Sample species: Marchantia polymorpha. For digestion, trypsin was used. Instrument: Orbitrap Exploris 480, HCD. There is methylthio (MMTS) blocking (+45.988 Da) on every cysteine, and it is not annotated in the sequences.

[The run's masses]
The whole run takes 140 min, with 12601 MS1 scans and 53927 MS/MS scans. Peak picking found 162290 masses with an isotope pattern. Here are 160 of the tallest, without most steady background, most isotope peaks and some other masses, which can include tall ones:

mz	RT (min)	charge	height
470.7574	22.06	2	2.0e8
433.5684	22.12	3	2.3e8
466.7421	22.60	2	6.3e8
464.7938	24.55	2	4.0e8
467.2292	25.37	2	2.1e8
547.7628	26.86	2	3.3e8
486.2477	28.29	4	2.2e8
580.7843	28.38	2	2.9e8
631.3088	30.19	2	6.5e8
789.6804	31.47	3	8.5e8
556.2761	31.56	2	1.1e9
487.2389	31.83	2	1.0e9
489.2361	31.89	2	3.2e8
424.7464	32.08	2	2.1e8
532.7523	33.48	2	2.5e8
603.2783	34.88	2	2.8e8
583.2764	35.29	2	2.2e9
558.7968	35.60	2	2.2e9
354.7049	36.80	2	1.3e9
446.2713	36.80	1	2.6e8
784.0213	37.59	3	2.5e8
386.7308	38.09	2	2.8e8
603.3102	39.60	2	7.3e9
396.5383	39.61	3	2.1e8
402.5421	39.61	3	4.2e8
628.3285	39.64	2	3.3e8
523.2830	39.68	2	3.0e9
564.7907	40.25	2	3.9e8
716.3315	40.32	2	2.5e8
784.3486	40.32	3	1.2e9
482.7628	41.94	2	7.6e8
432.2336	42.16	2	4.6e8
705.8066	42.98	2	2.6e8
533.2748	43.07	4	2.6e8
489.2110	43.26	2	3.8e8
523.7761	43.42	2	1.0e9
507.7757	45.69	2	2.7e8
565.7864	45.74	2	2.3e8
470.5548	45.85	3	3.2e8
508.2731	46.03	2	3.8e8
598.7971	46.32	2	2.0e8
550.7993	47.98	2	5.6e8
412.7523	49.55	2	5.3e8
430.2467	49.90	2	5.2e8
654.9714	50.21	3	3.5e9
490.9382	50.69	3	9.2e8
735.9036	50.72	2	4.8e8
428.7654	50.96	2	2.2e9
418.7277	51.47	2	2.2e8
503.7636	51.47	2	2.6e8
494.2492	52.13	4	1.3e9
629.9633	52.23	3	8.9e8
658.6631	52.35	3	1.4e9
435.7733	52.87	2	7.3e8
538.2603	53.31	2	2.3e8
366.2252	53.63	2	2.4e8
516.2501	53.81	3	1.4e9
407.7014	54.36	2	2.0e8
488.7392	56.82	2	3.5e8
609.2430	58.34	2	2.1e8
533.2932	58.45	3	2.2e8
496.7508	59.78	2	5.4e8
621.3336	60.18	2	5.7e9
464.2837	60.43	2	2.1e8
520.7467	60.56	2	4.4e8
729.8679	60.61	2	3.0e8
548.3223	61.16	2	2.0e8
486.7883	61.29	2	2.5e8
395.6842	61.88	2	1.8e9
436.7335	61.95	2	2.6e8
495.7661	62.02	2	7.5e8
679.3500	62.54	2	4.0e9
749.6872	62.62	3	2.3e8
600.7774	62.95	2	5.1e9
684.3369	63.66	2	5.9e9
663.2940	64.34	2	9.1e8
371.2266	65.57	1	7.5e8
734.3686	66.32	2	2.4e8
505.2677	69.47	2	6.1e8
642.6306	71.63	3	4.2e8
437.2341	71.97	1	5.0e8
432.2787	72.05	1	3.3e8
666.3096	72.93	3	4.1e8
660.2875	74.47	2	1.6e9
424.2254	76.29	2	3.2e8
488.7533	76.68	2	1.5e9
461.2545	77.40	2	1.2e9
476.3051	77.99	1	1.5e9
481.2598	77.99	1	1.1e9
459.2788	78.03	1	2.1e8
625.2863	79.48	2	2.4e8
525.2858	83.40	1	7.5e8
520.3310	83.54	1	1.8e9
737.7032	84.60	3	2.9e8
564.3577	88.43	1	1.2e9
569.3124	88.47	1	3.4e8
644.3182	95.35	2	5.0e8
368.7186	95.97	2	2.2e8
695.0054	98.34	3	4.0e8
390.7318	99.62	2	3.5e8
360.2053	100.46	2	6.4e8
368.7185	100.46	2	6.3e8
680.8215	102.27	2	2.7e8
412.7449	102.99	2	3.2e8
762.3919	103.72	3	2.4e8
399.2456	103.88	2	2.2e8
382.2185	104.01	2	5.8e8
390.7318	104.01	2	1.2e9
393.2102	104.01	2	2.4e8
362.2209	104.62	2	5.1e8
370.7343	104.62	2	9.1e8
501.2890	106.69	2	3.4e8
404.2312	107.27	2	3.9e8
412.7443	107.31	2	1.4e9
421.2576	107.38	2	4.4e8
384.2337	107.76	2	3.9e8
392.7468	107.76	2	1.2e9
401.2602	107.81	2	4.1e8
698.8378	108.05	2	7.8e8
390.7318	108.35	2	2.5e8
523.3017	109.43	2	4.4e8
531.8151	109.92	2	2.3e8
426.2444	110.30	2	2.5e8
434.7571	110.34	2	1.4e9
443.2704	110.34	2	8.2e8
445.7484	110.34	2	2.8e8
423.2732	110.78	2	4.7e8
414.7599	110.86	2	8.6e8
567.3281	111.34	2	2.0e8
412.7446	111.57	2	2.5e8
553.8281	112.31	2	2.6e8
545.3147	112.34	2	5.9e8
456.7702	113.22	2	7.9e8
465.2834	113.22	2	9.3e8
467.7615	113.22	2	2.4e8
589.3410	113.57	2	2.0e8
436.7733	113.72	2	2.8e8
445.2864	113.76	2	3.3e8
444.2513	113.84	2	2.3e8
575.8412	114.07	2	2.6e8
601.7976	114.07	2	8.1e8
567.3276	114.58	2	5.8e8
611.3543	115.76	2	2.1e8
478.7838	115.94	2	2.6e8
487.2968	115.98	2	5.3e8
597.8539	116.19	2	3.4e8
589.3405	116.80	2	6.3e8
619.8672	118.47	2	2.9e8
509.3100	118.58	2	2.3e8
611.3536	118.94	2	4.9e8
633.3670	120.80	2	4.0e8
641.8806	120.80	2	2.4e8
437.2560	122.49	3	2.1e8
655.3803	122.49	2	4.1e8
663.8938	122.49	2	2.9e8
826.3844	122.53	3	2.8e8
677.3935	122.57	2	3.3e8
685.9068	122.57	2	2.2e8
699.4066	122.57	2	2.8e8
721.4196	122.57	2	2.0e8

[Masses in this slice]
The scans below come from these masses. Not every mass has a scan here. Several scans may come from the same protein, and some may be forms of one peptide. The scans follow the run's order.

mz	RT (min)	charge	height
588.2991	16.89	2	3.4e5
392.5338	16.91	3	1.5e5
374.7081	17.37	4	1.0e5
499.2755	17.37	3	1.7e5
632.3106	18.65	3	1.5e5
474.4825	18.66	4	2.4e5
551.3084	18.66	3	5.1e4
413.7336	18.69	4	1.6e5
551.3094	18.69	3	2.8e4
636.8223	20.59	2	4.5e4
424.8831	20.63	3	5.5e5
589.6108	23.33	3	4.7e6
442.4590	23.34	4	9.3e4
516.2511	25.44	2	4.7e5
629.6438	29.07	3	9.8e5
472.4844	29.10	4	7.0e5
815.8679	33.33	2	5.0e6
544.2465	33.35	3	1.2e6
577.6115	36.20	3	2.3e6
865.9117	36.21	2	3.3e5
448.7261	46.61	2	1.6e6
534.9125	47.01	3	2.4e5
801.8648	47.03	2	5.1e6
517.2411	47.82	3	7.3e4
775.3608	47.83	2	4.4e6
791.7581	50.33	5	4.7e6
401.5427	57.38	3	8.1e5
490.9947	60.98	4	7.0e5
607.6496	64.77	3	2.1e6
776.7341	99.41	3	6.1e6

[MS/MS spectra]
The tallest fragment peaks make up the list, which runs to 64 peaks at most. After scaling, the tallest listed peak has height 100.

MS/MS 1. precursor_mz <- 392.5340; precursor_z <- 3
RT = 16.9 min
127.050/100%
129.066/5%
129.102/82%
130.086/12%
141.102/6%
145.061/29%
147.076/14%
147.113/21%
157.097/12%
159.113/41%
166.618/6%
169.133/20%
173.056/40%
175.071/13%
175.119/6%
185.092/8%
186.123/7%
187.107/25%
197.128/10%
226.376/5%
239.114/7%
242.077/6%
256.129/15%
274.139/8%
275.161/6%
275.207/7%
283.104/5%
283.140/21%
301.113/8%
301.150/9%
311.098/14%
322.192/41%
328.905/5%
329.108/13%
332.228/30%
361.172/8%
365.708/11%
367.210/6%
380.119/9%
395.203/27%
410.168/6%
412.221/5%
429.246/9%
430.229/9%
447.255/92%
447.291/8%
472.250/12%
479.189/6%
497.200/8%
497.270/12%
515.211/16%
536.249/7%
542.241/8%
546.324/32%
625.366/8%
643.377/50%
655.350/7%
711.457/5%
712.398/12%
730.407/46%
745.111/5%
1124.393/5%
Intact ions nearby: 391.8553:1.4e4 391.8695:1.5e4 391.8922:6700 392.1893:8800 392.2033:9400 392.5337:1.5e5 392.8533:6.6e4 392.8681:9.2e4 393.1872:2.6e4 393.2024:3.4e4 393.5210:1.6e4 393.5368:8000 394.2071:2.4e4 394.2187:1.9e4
Interpreted peaks: y1-H2O at 129.10 | y1-NH3 at 130.09 | a2 at 145.06 | int(SS-CO) at 147.08 | y1 at 147.11 | int(SP-CO) at 157.10 | int(SV-CO) at 159.11 | y3^2 at 166.62 | int(PV-CO) at 169.13 | b2 at 173.06 | int(SS) at 175.07 | int(SP) at 185.09 | int(GK) at 186.12 | int(SV) at 187.11 | int(PV) at 197.13 | b3-H2O at 242.08 | int(SSV-H2O) at 256.13 | int(SSV) at 274.14 | y2 at 275.21 | int(N[+0.9840]GK) at 301.15 | y6^2 at 322.19 | b4-H2O at 329.11 | y3 at 332.23 | int(SSVS) at 361.17 | y7^2 at 365.71 | y4-H2O at 429.25 | y4-NH3 at 430.23 | y4 at 447.26 | int(PVN[+0.9840]GK) at 497.27 | b6-H2O at 515.21 | y5 at 546.32 | y6 at 643.38 | y7-H2O at 712.40 | y7 at 730.41
Best match: GDSSVSPVN[+0.9840]GKK
Chance of being right: 0.99

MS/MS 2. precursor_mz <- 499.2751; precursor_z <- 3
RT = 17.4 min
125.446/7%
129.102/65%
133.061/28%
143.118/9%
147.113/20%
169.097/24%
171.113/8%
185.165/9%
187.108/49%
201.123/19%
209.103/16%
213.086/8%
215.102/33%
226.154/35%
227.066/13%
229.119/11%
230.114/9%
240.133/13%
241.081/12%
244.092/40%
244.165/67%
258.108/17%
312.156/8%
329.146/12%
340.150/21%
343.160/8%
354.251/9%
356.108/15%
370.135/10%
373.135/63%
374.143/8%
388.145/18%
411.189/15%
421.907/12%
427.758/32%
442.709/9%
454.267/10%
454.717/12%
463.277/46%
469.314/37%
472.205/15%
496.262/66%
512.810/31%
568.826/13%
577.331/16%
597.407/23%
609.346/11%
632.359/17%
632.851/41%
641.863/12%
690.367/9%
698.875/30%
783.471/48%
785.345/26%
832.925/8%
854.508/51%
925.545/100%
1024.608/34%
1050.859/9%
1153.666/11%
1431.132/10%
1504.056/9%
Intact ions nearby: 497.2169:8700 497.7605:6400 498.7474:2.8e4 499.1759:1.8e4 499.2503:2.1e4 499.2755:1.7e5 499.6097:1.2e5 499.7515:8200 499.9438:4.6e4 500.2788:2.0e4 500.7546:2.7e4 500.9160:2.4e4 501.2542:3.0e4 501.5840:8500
Interpreted peaks: y1-H2O at 129.10 | int(VA-CO) at 143.12 | y1 at 147.11 | int(VA) at 171.11 | a2 at 187.11 | int(EV-CO) at 201.12 | b2 at 215.10 | y2-H2O at 226.15 | int(EV) at 229.12 | int(QE-CO) at 230.11 | int(DQ) at 244.09 | y2 at 244.17 | int(QE) at 258.11 | int(AAGE) at 329.15 | b3 at 343.16 | y3-H2O at 354.25 | int(DQE) at 373.14 | y8^2 at 427.76 | y9-H2O^2 at 454.27 | y9^2 at 463.28 | y4 at 469.31 | b4 at 472.21 | y10^2 at 512.81 | y11^2 at 577.33 | y5 at 597.41 | y12-H2O^2 at 632.36 | y12-NH3^2 at 632.85 | y13-NH3^2 at 690.37 | y13^2 at 698.88 | y7 at 783.47 | y8 at 854.51 | y9 at 925.55 | y10 at 1024.61 | y11 at 1153.67
Best match: VDQEVAAGEKPKPK
Chance of being right: 0.99

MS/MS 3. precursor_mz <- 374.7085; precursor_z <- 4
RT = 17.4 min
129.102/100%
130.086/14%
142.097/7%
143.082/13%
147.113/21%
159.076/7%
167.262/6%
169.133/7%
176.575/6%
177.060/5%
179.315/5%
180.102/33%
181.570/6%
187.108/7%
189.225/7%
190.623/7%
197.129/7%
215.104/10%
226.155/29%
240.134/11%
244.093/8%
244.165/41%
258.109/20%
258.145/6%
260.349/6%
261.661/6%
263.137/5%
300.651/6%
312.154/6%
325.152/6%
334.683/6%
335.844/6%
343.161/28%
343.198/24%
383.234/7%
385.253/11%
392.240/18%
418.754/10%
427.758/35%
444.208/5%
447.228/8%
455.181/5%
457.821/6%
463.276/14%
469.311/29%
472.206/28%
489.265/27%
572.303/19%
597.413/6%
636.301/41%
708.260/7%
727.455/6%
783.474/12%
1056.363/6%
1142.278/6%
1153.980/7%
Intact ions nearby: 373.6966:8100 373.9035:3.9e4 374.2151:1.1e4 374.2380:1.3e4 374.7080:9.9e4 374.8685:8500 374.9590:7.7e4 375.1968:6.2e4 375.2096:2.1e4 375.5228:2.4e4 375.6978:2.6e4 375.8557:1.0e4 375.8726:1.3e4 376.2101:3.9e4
The same neutral mass as scan 2, in a different charge state and at about the same time. Recurring here: that scan's b4, y1, y2, y4, y5, y7, y8^2 and y9^2.
Interpreted peaks: y1-H2O at 129.10 | y1-NH3 at 130.09 | y1 at 147.11 | a2 at 187.11 | b2 at 215.10 | y2-H2O at 226.16 | y2 at 244.17 | int(AGE) at 258.11 | b3-H2O at 325.15 | b3 at 343.16 | y7-H2O^2 at 383.23 | y7^2 at 392.24 | y8-H2O^2 at 418.75 | y8^2 at 427.76 | a4 at 444.21 | b4-NH3 at 455.18 | y9^2 at 463.28 | y4 at 469.31 | b4 at 472.21 | y5 at 597.41 | y7 at 783.47
Best match: VDQEVAAGEKPKPK
Chance of being right: 0.99

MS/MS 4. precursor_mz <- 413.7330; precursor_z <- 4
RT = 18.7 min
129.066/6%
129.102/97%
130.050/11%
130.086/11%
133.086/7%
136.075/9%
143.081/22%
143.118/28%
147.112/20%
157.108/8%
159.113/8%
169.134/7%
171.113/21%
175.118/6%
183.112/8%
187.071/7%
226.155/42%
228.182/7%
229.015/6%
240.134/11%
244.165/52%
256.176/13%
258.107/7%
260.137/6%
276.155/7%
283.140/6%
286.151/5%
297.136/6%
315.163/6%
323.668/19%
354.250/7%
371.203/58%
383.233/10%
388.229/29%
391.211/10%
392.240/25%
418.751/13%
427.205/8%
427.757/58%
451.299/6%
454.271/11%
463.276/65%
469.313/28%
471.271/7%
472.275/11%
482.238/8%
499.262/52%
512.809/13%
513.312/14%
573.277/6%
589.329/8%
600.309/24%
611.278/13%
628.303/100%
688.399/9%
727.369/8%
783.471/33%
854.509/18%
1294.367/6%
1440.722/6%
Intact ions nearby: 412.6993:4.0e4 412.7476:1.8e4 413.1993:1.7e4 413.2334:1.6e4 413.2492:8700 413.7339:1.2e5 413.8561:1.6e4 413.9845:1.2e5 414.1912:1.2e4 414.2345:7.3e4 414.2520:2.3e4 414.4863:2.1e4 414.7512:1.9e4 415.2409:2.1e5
Relative to scan 3, the neutral mass is about 156.10 Da heavier. Recurring here: that scan's y1, y2, y4, y7, y7^2, y8^2 and y9^2. Shifted by that mass: scan 3's b2 to 371.20 (b3 here), b3 to 499.26 (b4 here), b4 to 628.30 (b5 here).
Interpreted peaks: int(AG) at 129.07 | y1-H2O at 129.10 | y1-NH3 at 130.09 | int(AA) at 143.08 | int(VA-CO) at 143.12 | y1 at 147.11 | y4^3 at 157.11 | int(VA) at 171.11 | int(GE) at 187.07 | y2-H2O at 226.16 | a2 at 228.18 | y2 at 244.17 | b2 at 256.18 | int(QE) at 258.11 | int(GEK) at 315.16 | y3-H2O at 354.25 | b3 at 371.20 | y7-H2O^2 at 383.23 | y7^2 at 392.24 | y8-H2O^2 at 418.75 | y8^2 at 427.76 | y4-H2O at 451.30 | y9-H2O^2 at 454.27 | y9^2 at 463.28 | y4 at 469.31 | b4-NH3 at 482.24 | b4 at 499.26 | y10^2 at 512.81 | y10^2 isotope at 513.31 | a5 at 600.31 | b5-NH3 at 611.28 | b5 at 628.30 | b6 at 727.37 | y7 at 783.47 | y8 at 854.51
Best match: RVDQEVAAGEKPKPK
Chance of being right: 0.99

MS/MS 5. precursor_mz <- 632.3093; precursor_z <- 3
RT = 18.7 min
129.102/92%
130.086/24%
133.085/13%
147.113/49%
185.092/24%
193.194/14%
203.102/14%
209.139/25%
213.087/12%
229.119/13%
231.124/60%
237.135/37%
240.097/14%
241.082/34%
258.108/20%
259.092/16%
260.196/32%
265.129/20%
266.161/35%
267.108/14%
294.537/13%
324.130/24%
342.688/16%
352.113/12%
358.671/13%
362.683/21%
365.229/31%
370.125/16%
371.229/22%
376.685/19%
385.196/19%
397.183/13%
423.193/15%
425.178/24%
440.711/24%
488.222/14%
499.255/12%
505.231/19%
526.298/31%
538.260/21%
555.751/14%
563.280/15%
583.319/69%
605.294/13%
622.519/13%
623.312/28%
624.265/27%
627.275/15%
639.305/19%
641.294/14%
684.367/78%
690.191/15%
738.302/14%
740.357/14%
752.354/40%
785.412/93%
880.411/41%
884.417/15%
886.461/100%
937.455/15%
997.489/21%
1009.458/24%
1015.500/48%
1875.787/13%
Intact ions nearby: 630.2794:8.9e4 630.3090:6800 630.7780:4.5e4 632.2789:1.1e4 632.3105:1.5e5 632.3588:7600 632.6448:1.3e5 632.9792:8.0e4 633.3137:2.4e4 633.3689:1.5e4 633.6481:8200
Interpreted peaks: y1-H2O at 129.10 | y1-NH3 at 130.09 | y1 at 147.11 | int(TT-H2O) at 185.09 | int(TT) at 203.10 | int(HV-CO) at 209.14 | int(VE) at 229.12 | int(HV) at 237.14 | int(EQ-H2O) at 240.10 | int(EE-H2O) at 241.08 | int(EQ) at 258.11 | int(EE) at 259.09 | y2 at 260.20 | b2 at 266.16 | int(HE) at 267.11 | int(GHE) at 324.13 | y6^2 at 342.69 | b3 at 365.23 | y3-H2O at 371.23 | b6^2 at 376.69 | int(TTGH) at 397.18 | int(TGHE) at 425.18 | b7^2 at 440.71 | y9-H2O^2 at 499.26 | b8^2 at 505.23 | y4 at 526.30 | b9^2 at 555.75 | y10-H2O^2 at 563.28 | y5 at 583.32 | b5 at 623.31 | y6 at 684.37 | b6 at 752.35 | y7 at 785.41 | b7 at 880.41 | y8 at 886.46 | y9-H2O at 997.49 | b8 at 1009.46 | y9 at 1015.50
Best match: KHVEEEQETTTGHELK
Chance of being right: 0.99

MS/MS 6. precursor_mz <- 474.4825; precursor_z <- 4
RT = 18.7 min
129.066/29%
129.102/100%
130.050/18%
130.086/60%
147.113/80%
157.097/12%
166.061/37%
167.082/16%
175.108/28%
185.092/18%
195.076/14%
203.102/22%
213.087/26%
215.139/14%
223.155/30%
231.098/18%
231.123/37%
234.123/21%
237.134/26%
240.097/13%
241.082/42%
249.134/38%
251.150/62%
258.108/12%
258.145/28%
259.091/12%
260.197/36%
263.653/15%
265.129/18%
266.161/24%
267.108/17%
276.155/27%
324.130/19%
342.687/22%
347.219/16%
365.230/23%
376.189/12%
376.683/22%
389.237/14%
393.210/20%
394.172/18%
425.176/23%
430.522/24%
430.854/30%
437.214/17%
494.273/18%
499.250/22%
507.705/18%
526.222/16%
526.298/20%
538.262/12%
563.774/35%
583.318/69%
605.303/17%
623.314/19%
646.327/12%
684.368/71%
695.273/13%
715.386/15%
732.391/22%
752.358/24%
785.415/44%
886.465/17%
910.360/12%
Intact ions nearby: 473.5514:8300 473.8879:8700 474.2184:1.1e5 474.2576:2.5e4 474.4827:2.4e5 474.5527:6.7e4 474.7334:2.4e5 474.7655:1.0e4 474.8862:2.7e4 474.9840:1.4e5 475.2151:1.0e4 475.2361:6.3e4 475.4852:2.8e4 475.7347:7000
Same neutral mass as scan 5, at another charge and at about the same time. The peaks in common include scan 5's y1, y2, y4, y5, y6, y6^2, y7 and y8.
Interpreted peaks: y1-H2O at 129.10 | y1-NH3 at 130.09 | y1 at 147.11 | int(TT-CO) at 175.11 | int(TT-H2O) at 185.09 | int(TT) at 203.10 | int(ET-H2O) at 213.09 | int(ET) at 231.10 | int(HV) at 237.13 | int(EQ-H2O) at 240.10 | int(EE-H2O) at 241.08 | b2-NH3 at 249.13 | int(EQ) at 258.11 | int(EE) at 259.09 | y2 at 260.20 | y4^2 at 263.65 | b2 at 266.16 | int(HE) at 267.11 | int(GHE) at 324.13 | y6^2 at 342.69 | b3-H2O at 347.22 | b3 at 365.23 | b6^2 at 376.68 | y3 at 389.24 | y7^2 at 393.21 | int(TGHE) at 425.18 | int(GHEL) at 437.21 | b4 at 494.27 | y9-H2O^2 at 499.25 | y4 at 526.30 | y10-NH3^2 at 563.77 | y5 at 583.32 | b5-H2O at 605.30 | b5 at 623.31 | y6 at 684.37 | b6 at 752.36 | y7 at 785.42 | y8 at 886.47
Best match: KHVEEEQETTTGHELK
Chance of being right: 0.99

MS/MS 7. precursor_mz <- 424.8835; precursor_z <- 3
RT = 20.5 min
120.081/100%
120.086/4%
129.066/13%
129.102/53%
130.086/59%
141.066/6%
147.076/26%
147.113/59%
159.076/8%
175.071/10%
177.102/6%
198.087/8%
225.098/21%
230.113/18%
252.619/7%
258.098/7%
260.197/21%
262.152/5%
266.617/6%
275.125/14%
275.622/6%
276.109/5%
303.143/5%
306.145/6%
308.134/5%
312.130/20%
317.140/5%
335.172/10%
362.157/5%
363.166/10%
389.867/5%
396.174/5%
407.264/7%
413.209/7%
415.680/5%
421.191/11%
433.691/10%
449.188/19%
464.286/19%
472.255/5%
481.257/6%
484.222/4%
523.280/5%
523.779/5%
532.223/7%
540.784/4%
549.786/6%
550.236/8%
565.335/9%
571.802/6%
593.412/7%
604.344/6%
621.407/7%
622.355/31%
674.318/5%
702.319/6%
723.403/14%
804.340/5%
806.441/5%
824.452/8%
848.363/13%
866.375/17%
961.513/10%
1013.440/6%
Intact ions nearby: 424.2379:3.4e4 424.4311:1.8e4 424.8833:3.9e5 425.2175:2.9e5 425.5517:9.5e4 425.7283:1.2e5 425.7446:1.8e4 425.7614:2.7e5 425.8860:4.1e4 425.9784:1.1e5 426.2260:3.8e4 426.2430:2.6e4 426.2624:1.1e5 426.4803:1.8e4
Interpreted peaks: immonium F at 120.08 | y1-H2O at 129.10 | y1-NH3 at 130.09 | int(TG-H2O) at 141.07 | a2 at 147.08 | y1 at 147.11 | int(TG) at 159.08 | b2 at 175.07 | b4^2 at 225.10 | y2 at 260.20 | b5-H2O^2 at 266.62 | int(HH) at 275.13 | b5^2 at 275.62 | int(TGF) at 306.15 | b3 at 312.13 | b6-H2O^2 at 317.14 | int(SHH) at 362.16 | int(GTGF) at 363.17 | b8-H2O^2 at 396.17 | y3 at 407.26 | a4 at 421.19 | b9^2 at 433.69 | b4 at 449.19 | y4 at 464.29 | y9-H2O^2 at 472.26 | y9^2 at 481.26 | b5-H2O at 532.22 | y10-H2O^2 at 540.78 | y10^2 at 549.79 | b5 at 550.24 | y5 at 565.34 | y6-H2O at 604.34 | y6 at 622.36 | y7 at 723.40 | y8-H2O at 806.44 | y8 at 824.45 | b9-H2O at 848.36 | b9 at 866.38 | y9 at 961.51 | b10 at 1013.44
Best match: SSHHTTGTGFIK
Chance of being right: 0.99

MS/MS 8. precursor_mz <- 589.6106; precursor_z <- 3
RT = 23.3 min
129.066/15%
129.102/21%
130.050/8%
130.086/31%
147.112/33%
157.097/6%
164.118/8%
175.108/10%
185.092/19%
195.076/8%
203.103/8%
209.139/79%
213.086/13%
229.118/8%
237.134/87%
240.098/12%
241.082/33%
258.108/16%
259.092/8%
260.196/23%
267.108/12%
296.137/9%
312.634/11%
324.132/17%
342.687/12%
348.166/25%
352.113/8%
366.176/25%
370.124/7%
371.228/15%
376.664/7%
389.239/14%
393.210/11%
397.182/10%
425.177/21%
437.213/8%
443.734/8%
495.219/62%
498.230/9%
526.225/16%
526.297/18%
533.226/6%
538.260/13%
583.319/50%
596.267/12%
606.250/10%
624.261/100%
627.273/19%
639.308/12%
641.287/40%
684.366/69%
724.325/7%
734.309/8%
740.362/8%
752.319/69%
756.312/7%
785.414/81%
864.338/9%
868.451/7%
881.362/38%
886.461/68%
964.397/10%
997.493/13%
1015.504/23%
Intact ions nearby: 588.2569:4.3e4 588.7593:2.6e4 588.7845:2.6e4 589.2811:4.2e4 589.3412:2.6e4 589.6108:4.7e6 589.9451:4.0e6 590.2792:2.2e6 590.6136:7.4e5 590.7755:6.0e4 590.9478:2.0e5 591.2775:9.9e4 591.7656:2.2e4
Against scan 6, the neutral mass is about 128.09 Da lighter. Recurring here: scan 6's y3, y4, y5, y6, y6^2, y7, y7^2 and y8. Moved by the same mass, divided by the ion's charge: scan 6's b3 to 237.13 (b2 here), b4 to 366.18 (b3 here), b5 to 495.22 (b4 here), b6 to 624.26 (b5 here), b6^2 to 312.63 (b5^2 here).
Interpreted peaks: y1-H2O at 129.10 | y1-NH3 at 130.09 | y1 at 147.11 | int(TT-CO) at 175.11 | int(TT-H2O) at 185.09 | int(TT) at 203.10 | a2 at 209.14 | int(VE) at 229.12 | b2 at 237.13 | int(EQ-H2O) at 240.10 | int(EE-H2O) at 241.08 | int(EQ) at 258.11 | int(EE) at 259.09 | y2 at 260.20 | int(HE) at 267.11 | int(TGH) at 296.14 | b5^2 at 312.63 | int(GHE) at 324.13 | y6^2 at 342.69 | b3-H2O at 348.17 | b3 at 366.18 | y3-H2O at 371.23 | b6^2 at 376.66 | y3 at 389.24 | y7^2 at 393.21 | int(TTGH) at 397.18 | int(TGHE) at 425.18 | int(GHEL) at 437.21 | y8^2 at 443.73 | b4 at 495.22 | y4 at 526.30 | b9-H2O^2 at 533.23 | y5 at 583.32 | a5 at 596.27 | b5-H2O at 606.25 | b5 at 624.26 | y6 at 684.37 | a6 at 724.33 | b6-H2O at 734.31 | b6 at 752.32 | y7 at 785.41 | b7-NH3 at 864.34 | y8-H2O at 868.45 | b7 at 881.36 | y8 at 886.46 | b8-H2O at 964.40 | y9-H2O at 997.49 | y9 at 1015.50
Best match: HVEEEQETTTGHELK
Chance of being right: 0.99

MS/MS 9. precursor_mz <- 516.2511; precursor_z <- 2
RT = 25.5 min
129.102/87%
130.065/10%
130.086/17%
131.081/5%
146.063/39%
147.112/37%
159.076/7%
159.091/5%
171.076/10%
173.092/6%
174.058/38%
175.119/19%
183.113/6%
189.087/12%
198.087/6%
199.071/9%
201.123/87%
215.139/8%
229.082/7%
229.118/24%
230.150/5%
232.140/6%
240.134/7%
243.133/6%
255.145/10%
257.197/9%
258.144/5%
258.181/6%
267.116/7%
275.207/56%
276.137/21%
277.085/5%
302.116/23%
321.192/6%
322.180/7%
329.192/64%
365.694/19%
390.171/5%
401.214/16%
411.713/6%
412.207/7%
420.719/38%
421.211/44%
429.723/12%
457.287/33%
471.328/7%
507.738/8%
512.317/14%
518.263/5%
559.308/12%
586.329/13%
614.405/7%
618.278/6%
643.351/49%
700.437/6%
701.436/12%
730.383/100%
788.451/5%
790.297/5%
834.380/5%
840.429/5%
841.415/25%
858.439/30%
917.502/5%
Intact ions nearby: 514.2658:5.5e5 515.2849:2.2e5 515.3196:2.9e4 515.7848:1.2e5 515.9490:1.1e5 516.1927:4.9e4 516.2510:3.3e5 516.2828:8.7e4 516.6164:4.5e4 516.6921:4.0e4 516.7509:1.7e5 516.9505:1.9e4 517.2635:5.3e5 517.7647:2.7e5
Interpreted peaks: a1 at 146.06 | b1 at 174.06 | y1 at 175.12 | int(EK-CO) at 230.15 | y2 at 232.14 | int(EK-H2O) at 240.13 | int(EK) at 258.14 | b2 at 302.12 | y6^2 at 322.18 | y3 at 329.19 | y7^2 at 365.69 | y8-H2O^2 at 420.72 | y8-NH3^2 at 421.21 | y8^2 at 429.72 | y4 at 457.29 | prec-NH3^2 at 507.74 | y5 at 586.33 | y6 at 643.35 | y7 at 730.38 | y8-H2O at 840.43 | y8-NH3 at 841.42 | y8 at 858.44
Best match: [+42.0106]-MQSGEKPGR
Chance of being right: 0.99

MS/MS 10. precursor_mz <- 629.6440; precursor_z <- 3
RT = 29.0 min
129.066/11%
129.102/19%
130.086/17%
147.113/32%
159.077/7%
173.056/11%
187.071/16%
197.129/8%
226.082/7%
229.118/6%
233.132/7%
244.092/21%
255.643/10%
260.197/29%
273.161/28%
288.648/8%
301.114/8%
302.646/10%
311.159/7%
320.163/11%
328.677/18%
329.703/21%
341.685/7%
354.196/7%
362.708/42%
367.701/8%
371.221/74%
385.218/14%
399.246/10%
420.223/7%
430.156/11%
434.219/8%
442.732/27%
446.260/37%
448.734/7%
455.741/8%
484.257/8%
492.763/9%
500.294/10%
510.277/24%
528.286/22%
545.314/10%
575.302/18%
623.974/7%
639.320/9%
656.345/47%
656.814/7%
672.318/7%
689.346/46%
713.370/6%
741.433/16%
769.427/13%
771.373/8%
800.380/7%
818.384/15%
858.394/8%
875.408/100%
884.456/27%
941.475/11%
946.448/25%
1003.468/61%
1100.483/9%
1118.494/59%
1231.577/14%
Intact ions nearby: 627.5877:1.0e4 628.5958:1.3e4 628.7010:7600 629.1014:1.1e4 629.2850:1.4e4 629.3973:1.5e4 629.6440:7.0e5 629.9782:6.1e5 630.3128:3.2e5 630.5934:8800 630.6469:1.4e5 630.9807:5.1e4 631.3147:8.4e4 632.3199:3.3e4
Interpreted peaks: int(GA) at 129.07 | y1-H2O at 129.10 | y1-NH3 at 130.09 | y1 at 147.11 | int(GE-CO) at 159.08 | int(DG) at 173.06 | int(GE) at 187.07 | int(NE-H2O) at 226.08 | int(LD) at 229.12 | int(NE) at 244.09 | b4-H2O^2 at 255.64 | y2 at 260.20 | int(GEN) at 301.11 | b5-NH3^2 at 320.16 | b5^2 at 328.68 | b6^2 at 385.22 | b3 at 399.25 | int(GENE) at 430.16 | b7-NH3^2 at 434.22 | b7^2 at 442.73 | y4 at 446.26 | a4 at 500.29 | b4-H2O at 510.28 | b4 at 528.29 | y5 at 575.30 | prec-NH3^3 at 623.97 | b5-NH3 at 639.32 | b5 at 656.35 | b12^2 at 656.81 | y6-NH3 at 672.32 | y6 at 689.35 | a6 at 741.43 | b6 at 769.43 | y7-H2O at 800.38 | y7 at 818.38 | y8 at 875.41 | b7 at 884.46 | b8 at 941.48 | y9 at 946.45 | y10 at 1003.47 | y11-H2O at 1100.48 | y11 at 1118.49 | y12 at 1231.58
Best match: RKNEQLDGAGENEGELK
Chance of being right: 0.99

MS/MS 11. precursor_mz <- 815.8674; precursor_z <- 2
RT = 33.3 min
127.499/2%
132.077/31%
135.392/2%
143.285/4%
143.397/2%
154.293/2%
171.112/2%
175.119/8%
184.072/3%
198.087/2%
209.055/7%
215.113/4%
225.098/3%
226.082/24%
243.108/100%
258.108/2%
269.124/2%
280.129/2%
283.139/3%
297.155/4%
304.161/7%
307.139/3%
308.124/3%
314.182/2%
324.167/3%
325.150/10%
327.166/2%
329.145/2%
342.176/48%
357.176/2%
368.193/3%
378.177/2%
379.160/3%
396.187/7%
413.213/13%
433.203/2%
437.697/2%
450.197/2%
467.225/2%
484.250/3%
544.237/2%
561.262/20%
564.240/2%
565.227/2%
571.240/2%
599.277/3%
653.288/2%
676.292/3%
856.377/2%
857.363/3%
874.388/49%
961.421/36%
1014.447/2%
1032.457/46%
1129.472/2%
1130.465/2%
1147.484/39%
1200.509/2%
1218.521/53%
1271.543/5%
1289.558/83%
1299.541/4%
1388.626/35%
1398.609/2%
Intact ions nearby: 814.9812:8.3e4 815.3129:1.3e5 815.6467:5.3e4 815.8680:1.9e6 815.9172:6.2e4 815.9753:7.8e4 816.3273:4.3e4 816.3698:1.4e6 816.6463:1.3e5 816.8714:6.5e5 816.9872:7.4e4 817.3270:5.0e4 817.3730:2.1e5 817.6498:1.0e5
Interpreted peaks: int(VA) at 171.11 | y1 at 175.12 | a2 at 215.11 | b2-H2O at 225.10 | b2-NH3 at 226.08 | b2 at 243.11 | int(QE) at 258.11 | y2 at 304.16 | a3 at 314.18 | b3-H2O at 324.17 | b3-NH3 at 325.15 | int(AADA) at 329.15 | b3 at 342.18 | int(VAAD) at 357.18 | b4-NH3 at 396.19 | b4 at 413.21 | y3 at 433.20 | y7^2 at 437.70 | b5-NH3 at 467.23 | b5 at 484.25 | y4-NH3 at 544.24 | y4 at 561.26 | b6 at 599.28 | b7-NH3 at 653.29 | y5 at 676.29 | y7-H2O at 856.38 | y7-NH3 at 857.36 | y7 at 874.39 | y8 at 961.42 | y9-H2O at 1014.45 | y9 at 1032.46 | y10-H2O at 1129.47 | y10-NH3 at 1130.47 | y10 at 1147.48 | y11-H2O at 1200.51 | y11 at 1218.52 | y12-H2O at 1271.54 | y12 at 1289.56 | y13 at 1388.63
Best match: NQVAADASPTDQEER
Chance of being right: 0.99

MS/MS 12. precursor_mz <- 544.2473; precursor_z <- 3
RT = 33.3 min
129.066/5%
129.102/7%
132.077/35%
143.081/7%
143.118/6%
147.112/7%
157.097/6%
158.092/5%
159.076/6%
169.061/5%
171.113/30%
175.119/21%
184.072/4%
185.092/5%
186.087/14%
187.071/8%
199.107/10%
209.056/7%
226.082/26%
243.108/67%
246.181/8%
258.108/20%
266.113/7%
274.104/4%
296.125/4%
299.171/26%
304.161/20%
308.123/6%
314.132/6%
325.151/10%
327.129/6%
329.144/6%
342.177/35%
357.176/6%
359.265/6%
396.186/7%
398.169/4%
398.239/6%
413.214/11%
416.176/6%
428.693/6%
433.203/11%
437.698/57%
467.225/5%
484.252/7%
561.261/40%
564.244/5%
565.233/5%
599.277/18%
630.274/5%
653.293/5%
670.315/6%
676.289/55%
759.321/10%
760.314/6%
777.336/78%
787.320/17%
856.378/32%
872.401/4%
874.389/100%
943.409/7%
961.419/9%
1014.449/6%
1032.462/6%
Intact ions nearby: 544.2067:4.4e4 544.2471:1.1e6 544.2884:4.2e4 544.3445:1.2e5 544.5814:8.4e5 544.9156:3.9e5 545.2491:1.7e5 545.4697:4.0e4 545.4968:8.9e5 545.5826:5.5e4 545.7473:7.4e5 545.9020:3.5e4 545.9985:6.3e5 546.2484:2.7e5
Same neutral mass as scan 11, in a different charge state and at about the same time. The peaks in common include scan 11's y2, y3, y4, y5, y7, y7^2, y8 and y9.
Interpreted peaks: int(AA) at 143.08 | int(VA-CO) at 143.12 | int(SP-CO) at 157.10 | y1-NH3 at 158.09 | int(AS) at 159.08 | int(VA) at 171.11 | y1 at 175.12 | int(SP) at 185.09 | int(AD) at 187.07 | int(PT) at 199.11 | b2-NH3 at 226.08 | b2 at 243.11 | int(QE) at 258.11 | int(DAS) at 274.10 | int(PTD-H2O) at 296.13 | int(QVA) at 299.17 | y2 at 304.16 | int(PTD) at 314.13 | b3-NH3 at 325.15 | int(AADA) at 329.14 | b3 at 342.18 | int(VAAD) at 357.18 | b4-NH3 at 396.19 | b4 at 413.21 | y3-NH3 at 416.18 | y7-H2O^2 at 428.69 | y3 at 433.20 | y7^2 at 437.70 | b5-NH3 at 467.23 | b5 at 484.25 | y4 at 561.26 | b6 at 599.28 | b7-NH3 at 653.29 | b7 at 670.32 | y5 at 676.29 | y6-H2O at 759.32 | y6-NH3 at 760.31 | y6 at 777.34 | y7-H2O at 856.38 | y7 at 874.39 | y8-H2O at 943.41 | y8 at 961.42 | y9-H2O at 1014.45 | y9 at 1032.46
Best match: NQVAADASPTDQEER
Chance of being right: 0.99

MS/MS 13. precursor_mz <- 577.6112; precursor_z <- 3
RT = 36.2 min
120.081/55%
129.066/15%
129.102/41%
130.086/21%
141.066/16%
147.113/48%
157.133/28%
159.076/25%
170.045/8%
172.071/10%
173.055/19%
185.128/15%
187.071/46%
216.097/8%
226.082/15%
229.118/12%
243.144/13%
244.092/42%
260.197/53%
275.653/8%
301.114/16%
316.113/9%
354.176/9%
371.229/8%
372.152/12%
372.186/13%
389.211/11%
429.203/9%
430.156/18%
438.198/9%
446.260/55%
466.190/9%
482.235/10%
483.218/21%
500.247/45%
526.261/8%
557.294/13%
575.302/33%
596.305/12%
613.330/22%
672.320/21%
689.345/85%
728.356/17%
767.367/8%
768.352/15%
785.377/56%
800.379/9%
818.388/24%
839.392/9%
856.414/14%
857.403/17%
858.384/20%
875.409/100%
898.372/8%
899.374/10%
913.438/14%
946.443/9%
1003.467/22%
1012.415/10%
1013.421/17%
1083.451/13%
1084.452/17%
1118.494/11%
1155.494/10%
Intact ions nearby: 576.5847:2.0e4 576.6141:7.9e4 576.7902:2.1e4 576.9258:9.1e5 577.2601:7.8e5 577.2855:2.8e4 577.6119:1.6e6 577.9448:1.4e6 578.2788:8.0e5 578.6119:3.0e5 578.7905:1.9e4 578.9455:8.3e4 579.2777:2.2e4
Relative to scan 10, this peptide measures about 156.10 Da lighter. The peaks in common include that scan's y4, y5, y6, y7, y8, y9, y10 and y11. Shifted by that mass: that scan's b3 to 243.14 (b2 here), b4 to 372.19 (b3 here), b5 to 500.25 (b4 here), b6 to 613.33 (b5 here), b7 to 728.36 (b6 here).
Interpreted peaks: int(GA) at 129.07 | y1-H2O at 129.10 | y1-NH3 at 130.09 | y1 at 147.11 | int(GE-CO) at 159.08 | int(DG) at 173.06 | int(GE) at 187.07 | int(NE-CO) at 216.10 | int(NE-H2O) at 226.08 | int(LD) at 229.12 | b2 at 243.14 | int(NE) at 244.09 | y2 at 260.20 | int(GEN) at 301.11 | int(EGE) at 316.11 | b3-H2O at 354.18 | y3-H2O at 371.23 | int(NEQ) at 372.15 | b3 at 372.19 | y8-H2O^2 at 429.20 | int(GENE) at 430.16 | y4 at 446.26 | b4-H2O at 482.24 | b4-NH3 at 483.22 | b4 at 500.25 | y5-H2O at 557.29 | y5 at 575.30 | b5-NH3 at 596.31 | b5 at 613.33 | y6-NH3 at 672.32 | y6 at 689.35 | b6 at 728.36 | b7-H2O at 767.37 | b7-NH3 at 768.35 | b7 at 785.38 | y7-H2O at 800.38 | y7 at 818.39 | b8-NH3 at 839.39 | b8 at 856.41 | y8-H2O at 857.40 | y8-NH3 at 858.38 | y8 at 875.41 | b9 at 913.44 | y9 at 946.44 | y10 at 1003.47 | y11 at 1118.49
Best match: KNEQLDGAGENEGELK
Chance of being right: 0.99

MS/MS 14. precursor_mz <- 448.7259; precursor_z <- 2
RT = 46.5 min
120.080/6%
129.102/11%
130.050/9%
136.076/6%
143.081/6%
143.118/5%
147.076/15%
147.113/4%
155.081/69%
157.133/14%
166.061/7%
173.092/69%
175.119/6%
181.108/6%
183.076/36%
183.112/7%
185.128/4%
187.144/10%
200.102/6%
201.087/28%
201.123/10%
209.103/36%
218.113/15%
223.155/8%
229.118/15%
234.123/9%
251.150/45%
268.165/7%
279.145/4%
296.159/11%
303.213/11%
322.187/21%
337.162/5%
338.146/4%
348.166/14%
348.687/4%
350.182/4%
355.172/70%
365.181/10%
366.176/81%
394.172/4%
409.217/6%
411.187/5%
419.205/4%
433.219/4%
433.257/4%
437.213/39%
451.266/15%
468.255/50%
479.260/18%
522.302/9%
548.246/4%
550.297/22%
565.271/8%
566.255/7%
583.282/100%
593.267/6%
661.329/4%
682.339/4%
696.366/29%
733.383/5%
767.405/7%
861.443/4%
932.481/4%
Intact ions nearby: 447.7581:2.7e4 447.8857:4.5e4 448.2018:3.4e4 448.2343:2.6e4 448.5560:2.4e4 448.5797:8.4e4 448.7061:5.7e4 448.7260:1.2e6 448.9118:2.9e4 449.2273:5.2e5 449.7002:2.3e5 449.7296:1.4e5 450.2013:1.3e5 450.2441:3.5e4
Interpreted peaks: y1-NH3 at 130.05 | y1 at 147.08 | int(AL-CO) at 157.13 | a2 at 173.09 | int(HA-CO) at 181.11 | b2-H2O at 183.08 | int(AL) at 185.13 | y2-H2O at 200.10 | b2 at 201.09 | int(LD-CO) at 201.12 | int(HA) at 209.10 | y2 at 218.11 | int(LH-CO) at 223.16 | int(LD) at 229.12 | int(LH) at 251.15 | b3-H2O at 296.16 | int(LHA) at 322.19 | y3-H2O at 337.16 | y3-NH3 at 338.15 | y6^2 at 348.69 | y3 at 355.17 | int(DLH) at 366.18 | b4-H2O at 411.19 | int(DLHA) at 437.21 | y4 at 468.26 | int(LDLH) at 479.26 | y5-H2O at 565.27 | y5-NH3 at 566.26 | y5 at 583.28 | b6-H2O at 661.33 | y6 at 696.37 | y7 at 767.41
Best match: EALDLHAQ
Chance of being right: 0.99

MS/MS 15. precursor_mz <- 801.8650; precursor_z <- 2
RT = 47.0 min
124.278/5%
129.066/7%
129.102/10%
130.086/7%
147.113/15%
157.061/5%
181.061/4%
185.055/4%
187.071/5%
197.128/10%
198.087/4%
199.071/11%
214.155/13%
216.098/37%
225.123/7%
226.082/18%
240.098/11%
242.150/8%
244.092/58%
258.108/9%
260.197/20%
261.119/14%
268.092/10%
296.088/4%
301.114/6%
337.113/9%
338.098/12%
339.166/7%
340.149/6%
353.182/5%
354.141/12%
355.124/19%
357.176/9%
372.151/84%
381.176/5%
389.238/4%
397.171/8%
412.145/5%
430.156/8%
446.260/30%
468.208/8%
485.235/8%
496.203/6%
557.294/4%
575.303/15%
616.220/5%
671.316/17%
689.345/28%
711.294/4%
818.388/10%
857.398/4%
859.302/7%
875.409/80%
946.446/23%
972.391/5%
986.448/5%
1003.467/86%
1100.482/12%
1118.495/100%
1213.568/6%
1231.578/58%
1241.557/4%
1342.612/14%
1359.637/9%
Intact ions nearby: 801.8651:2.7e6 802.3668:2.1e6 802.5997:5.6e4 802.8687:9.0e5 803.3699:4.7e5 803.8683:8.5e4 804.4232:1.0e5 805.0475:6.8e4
Against scan 13, this peptide measures about 128.10 Da lighter. The peaks in common include scan 13's y4, y5, y6, y7, y8, y9, y10 and y11. Moved by the same mass: that scan's b3 to 244.09 (b2 here), b4 to 372.15 (b3 here), b5 to 485.24 (b4 here).
Interpreted peaks: int(GA) at 129.07 | y1-H2O at 129.10 | y1-NH3 at 130.09 | y1 at 147.11 | int(GE) at 187.07 | int(QL-CO) at 214.16 | a2 at 216.10 | b2-H2O at 226.08 | int(EQ-H2O) at 240.10 | int(QL) at 242.15 | b2 at 244.09 | int(EQ) at 258.11 | y2 at 260.20 | int(GEN) at 301.11 | b3-H2O at 354.14 | b3-NH3 at 355.12 | int(QLD) at 357.18 | b3 at 372.15 | y3 at 389.24 | int(GENE) at 430.16 | y4 at 446.26 | b4-NH3 at 468.21 | b4 at 485.24 | y5-H2O at 557.29 | y5 at 575.30 | y13-H2O^2 at 671.32 | y6 at 689.35 | b7-NH3 at 711.29 | y7 at 818.39 | y8-H2O at 857.40 | y8 at 875.41 | y9 at 946.45 | y10-NH3 at 986.45 | y10 at 1003.47 | y11-H2O at 1100.48 | y11 at 1118.50 | y12-H2O at 1213.57 | y12 at 1231.58 | y13-NH3 at 1342.61 | y13 at 1359.64
Best match: NEQLDGAGENEGELK
Chance of being right: 0.99

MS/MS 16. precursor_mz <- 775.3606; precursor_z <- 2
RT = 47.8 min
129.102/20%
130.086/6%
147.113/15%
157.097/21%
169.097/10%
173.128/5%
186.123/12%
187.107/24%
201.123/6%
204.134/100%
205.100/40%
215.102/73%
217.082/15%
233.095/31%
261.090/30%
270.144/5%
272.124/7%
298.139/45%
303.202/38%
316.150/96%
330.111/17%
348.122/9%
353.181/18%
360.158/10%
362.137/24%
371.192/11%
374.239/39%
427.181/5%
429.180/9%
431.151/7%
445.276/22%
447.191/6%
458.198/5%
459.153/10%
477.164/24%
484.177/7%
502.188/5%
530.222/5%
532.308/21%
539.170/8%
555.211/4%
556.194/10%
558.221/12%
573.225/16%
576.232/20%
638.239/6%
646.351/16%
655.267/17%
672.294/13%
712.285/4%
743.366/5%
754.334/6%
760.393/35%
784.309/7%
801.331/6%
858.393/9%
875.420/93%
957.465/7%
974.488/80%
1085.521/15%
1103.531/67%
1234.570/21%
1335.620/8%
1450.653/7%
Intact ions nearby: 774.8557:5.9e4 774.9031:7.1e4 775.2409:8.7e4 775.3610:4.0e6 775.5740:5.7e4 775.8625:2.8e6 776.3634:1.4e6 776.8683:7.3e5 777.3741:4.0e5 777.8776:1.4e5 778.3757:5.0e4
Interpreted peaks: y1-H2O at 129.10 | y1-NH3 at 130.09 | y1 at 147.11 | int(VG) at 157.10 | y2-H2O at 186.12 | a2 at 187.11 | y2 at 204.13 | int(TM-CO) at 205.10 | b2 at 215.10 | int(DT) at 217.08 | int(TM) at 233.10 | int(ME) at 261.09 | b3-H2O at 298.14 | y3 at 303.20 | b3 at 316.15 | int(DTM-H2O) at 330.11 | int(DTM) at 348.12 | int(MEV) at 360.16 | int(TME) at 362.14 | y4 at 374.24 | b4-H2O at 429.18 | int(DNNS) at 431.15 | y5 at 445.28 | b4 at 447.19 | int(DTME) at 477.16 | y6 at 532.31 | b5-H2O at 558.22 | b5 at 576.23 | y7 at 646.35 | y8-NH3 at 743.37 | y8 at 760.39 | y9-NH3 at 858.39 | y9 at 875.42 | y10-NH3 at 957.47 | y10 at 974.49 | y11-H2O at 1085.52 | y11 at 1103.53 | y12 at 1234.57 | y13 at 1335.62 | y14 at 1450.65
Best match: VDTMEVDNNSAAVGK
Chance of being right: 0.99

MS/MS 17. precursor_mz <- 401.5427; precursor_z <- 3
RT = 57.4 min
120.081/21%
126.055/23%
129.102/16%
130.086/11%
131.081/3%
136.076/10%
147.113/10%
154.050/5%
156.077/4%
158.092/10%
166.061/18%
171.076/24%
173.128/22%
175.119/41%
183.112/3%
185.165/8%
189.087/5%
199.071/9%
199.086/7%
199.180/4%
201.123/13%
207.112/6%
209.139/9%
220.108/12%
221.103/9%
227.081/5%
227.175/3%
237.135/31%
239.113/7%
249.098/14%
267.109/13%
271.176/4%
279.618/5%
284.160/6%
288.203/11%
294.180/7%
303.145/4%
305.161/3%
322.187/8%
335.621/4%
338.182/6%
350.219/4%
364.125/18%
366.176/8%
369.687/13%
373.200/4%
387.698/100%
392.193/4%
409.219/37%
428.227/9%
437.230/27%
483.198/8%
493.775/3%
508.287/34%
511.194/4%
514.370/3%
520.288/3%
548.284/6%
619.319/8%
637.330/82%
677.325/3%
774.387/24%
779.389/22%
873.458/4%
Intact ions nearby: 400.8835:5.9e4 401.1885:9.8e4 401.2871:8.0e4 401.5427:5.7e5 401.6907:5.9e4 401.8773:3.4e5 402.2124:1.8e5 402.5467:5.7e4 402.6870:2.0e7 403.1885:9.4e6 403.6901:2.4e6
Interpreted peaks: immonium F at 120.08 | y1-NH3 at 158.09 | int(SI-CO) at 173.13 | y1 at 175.12 | int(SI-H2O) at 183.11 | a2 at 189.09 | b2-H2O at 199.07 | int(SI) at 201.12 | int(VH-CO) at 209.14 | int(VH) at 237.14 | int(HE-CO) at 239.11 | int(HE-H2O) at 249.10 | int(HE) at 267.11 | y2-NH3 at 305.16 | y2 at 322.19 | int(IVH) at 350.22 | int(VHE) at 366.18 | y6^2 at 387.70 | y3-NH3 at 392.19 | y3 at 409.22 | y7-H2O^2 at 428.23 | y7^2 at 437.23 | y8^2 at 493.78 | y4 at 508.29 | b5-H2O at 548.28 | y5-H2O at 619.32 | y5 at 637.33 | b6-H2O at 677.33 | y6 at 774.39 | y7 at 873.46
Best match: ESIVHEVSFR
Chance of being right: 0.99

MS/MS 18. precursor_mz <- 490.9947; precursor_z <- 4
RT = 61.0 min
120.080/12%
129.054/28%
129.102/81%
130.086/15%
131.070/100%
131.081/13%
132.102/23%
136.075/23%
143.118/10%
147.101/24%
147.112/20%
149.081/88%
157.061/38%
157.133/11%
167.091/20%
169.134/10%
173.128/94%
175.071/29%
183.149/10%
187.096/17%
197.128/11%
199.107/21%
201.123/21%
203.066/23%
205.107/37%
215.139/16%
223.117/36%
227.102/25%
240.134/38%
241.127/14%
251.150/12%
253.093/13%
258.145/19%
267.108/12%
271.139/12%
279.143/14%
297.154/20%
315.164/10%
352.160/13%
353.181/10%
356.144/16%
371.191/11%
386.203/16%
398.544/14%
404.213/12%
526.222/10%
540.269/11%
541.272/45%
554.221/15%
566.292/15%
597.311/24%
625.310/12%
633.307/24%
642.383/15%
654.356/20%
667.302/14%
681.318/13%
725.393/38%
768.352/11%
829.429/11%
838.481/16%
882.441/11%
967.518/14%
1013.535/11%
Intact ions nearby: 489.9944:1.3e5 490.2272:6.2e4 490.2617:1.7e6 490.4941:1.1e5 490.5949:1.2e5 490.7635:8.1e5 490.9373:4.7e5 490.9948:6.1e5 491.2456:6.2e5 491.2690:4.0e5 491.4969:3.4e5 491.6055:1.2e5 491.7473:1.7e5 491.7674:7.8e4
Interpreted peaks: y1-H2O at 129.10 | y1-NH3 at 130.09 | y1 at 147.11 | a2 at 175.07 | b2 at 203.07 | y2-NH3 at 258.15 | y4^2 at 271.14 | int(VDH) at 352.16 | int(PEE) at 356.14 | y3-H2O at 386.20 | y10^3 at 398.54 | y3 at 404.21 | a5 at 526.22 | y9-NH3^2 at 540.27 | y4 at 541.27 | b5 at 554.22 | y10^2 at 597.31 | y16^3 at 625.31 | y5 at 654.36 | b6 at 667.30 | y6 at 725.39 | b7 at 768.35 | y7 at 838.48 | y8 at 967.52
Best match: SDVDHLTPEELAIHEQK
Chance of being right: 0.99

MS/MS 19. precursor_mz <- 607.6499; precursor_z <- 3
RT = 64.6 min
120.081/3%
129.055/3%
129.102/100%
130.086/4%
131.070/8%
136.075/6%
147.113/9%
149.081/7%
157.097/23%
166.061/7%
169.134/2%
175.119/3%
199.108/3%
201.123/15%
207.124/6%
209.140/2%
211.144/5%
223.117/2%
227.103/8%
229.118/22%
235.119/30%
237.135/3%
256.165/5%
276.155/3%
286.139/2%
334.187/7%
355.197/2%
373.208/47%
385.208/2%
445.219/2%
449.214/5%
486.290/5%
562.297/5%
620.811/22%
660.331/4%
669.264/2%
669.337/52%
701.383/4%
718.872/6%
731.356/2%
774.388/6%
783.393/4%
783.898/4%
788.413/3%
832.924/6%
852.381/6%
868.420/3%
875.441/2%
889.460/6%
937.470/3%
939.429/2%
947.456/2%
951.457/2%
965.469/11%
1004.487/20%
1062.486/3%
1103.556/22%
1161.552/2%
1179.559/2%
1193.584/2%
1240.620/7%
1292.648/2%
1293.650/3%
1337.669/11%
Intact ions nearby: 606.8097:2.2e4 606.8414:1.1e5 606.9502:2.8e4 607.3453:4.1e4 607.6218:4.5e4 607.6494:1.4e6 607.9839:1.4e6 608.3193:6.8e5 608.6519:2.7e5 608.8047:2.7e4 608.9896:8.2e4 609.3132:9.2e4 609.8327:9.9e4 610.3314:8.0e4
Interpreted peaks: a2 at 129.10 | y1-NH3 at 130.09 | y1 at 147.11 | b2 at 157.10 | int(PE-CO) at 199.11 | int(VE-CO) at 201.12 | int(PH-CO) at 207.12 | int(HV-CO) at 209.14 | int(LP) at 211.14 | int(PE) at 227.10 | int(VE) at 229.12 | int(PH) at 235.12 | int(HV) at 237.14 | b3 at 256.17 | y2 at 276.16 | int(VPH) at 334.19 | y3-H2O at 355.20 | y3 at 373.21 | b4 at 385.21 | int(PHVD) at 449.21 | y4 at 486.29 | y11^2 at 620.81 | y12-H2O^2 at 660.33 | y12^2 at 669.34 | y6 at 701.38 | y13^2 at 718.87 | y14-H2O^2 at 774.39 | y14^2 at 783.39 | y14^2 isotope at 783.90 | y7 at 788.41 | y15^2 at 832.92 | y8 at 889.46 | y9 at 1004.49 | y10 at 1103.56 | y11 at 1240.62 | y12 at 1337.67
Best match: GVVEVPHVDTSSQLPEK
Chance of being right: 0.99

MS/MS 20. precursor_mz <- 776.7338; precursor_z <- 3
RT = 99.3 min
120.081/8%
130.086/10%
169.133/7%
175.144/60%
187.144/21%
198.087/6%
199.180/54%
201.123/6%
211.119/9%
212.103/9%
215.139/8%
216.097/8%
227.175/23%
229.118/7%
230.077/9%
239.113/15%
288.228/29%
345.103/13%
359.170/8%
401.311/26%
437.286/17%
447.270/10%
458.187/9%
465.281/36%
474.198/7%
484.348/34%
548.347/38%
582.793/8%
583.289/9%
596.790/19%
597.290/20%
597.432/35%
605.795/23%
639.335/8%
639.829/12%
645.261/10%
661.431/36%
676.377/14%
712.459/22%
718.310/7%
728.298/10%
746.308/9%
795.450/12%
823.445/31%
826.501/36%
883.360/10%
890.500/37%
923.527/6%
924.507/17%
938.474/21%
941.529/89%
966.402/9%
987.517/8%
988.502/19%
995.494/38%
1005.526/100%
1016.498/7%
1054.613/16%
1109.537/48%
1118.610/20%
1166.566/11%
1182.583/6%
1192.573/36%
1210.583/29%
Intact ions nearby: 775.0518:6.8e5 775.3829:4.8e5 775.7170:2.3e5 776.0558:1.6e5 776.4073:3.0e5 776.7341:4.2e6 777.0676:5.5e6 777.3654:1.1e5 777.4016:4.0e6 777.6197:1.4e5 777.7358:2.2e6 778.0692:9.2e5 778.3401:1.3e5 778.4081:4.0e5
Interpreted peaks: no assignments
Best match: unknown

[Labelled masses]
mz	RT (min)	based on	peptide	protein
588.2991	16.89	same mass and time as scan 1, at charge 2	GDSSVSPVN[+0.9840]GKK	Uncharacterized protein (A0A176W1C0)
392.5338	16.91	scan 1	GDSSVSPVN[+0.9840]GKK	Uncharacterized protein (A0A176W1C0)
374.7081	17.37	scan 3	VDQEVAAGEKPKPK	Major facilitator superfamily (MFS) profile domain-containing protein (A0A176VTH7)
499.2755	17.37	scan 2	VDQEVAAGEKPKPK	Major facilitator superfamily (MFS) profile domain-containing protein (A0A176VTH7)
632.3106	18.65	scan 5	KHVEEEQETTTGHELK	Uncharacterized protein (A0A176W1C0)
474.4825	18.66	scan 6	KHVEEEQETTTGHELK	Uncharacterized protein (A0A176W1C0)
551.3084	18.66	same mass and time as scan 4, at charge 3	RVDQEVAAGEKPKPK	Major facilitator superfamily (MFS) profile domain-containing protein (A0A176VTH7)
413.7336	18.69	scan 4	RVDQEVAAGEKPKPK	Major facilitator superfamily (MFS) profile domain-containing protein (A0A176VTH7)
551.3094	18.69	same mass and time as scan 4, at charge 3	RVDQEVAAGEKPKPK	Major facilitator superfamily (MFS) profile domain-containing protein (A0A176VTH7)
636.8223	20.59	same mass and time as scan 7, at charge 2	SSHHTTGTGFIK	Uncharacterized protein (A0AAF6ANX7)
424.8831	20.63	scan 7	SSHHTTGTGFIK	Uncharacterized protein (A0AAF6ANX7)
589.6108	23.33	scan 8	HVEEEQETTTGHELK	Uncharacterized protein (A0A176W1C0)
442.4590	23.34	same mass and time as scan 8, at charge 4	HVEEEQETTTGHELK	Uncharacterized protein (A0A176W1C0)
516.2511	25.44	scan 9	[+42.0106]-MQSGEKPGR	Uncharacterized protein (A0AAF6ANX7)
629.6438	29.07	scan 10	RKNEQLDGAGENEGELK	Uncharacterized protein (A0A176W1C0)
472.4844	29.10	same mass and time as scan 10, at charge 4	RKNEQLDGAGENEGELK	Uncharacterized protein (A0A176W1C0)
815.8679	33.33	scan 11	NQVAADASPTDQEER	Uncharacterized protein (A0A176W1C0)
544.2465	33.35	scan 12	NQVAADASPTDQEER	Uncharacterized protein (A0A176W1C0)
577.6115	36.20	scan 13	KNEQLDGAGENEGELK	Uncharacterized protein (A0A176W1C0)
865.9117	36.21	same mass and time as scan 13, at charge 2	KNEQLDGAGENEGELK	Uncharacterized protein (A0A176W1C0)
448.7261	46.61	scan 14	EALDLHAQ	Uncharacterized protein (A0A176W1C0)
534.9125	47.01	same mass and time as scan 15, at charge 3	NEQLDGAGENEGELK	Uncharacterized protein (A0A176W1C0)
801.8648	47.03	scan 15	NEQLDGAGENEGELK	Uncharacterized protein (A0A176W1C0)
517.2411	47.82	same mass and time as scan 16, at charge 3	VDTMEVDNNSAAVGK	Uncharacterized protein (A0A176W1C0)
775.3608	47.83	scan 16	VDTMEVDNNSAAVGK	Uncharacterized protein (A0A176W1C0)
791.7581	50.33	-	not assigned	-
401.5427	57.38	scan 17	ESIVHEVSFR	Uncharacterized protein (A0A176W1C0)
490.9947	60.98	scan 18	SDVDHLTPEELAIHEQK	Uncharacterized protein (A0AAF6ANX7)
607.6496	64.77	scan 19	GVVEVPHVDTSSQLPEK	Uncharacterized protein (A0A176W1C0)
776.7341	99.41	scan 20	not assigned	-

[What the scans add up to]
- Scans 1, 5, 6, 8, 10, 11, 12, 13, 14, 15, 16, 17 and 19: 11 peptides of Uncharacterized protein (AXG93_4360s1130, A0A176W1C0). These scans cover residues 109-116, 142-173, 175-191, 225-240, 265-279, 328-339 and 395-404 of its 526 residues.
- Scans 2, 3 and 4: 2 peptides of Major facilitator superfamily (MFS) profile domain-containing protein (AXG93_2402s1050, A0A176VTH7). These scans cover residues 420-434 of its 649 residues.
- Scans 7, 9 and 18: 3 peptides of Uncharacterized protein (Mp_1g11190, A0AAF6ANX7). These scans cover residues 1-26 and 106-117 of its 168 residues.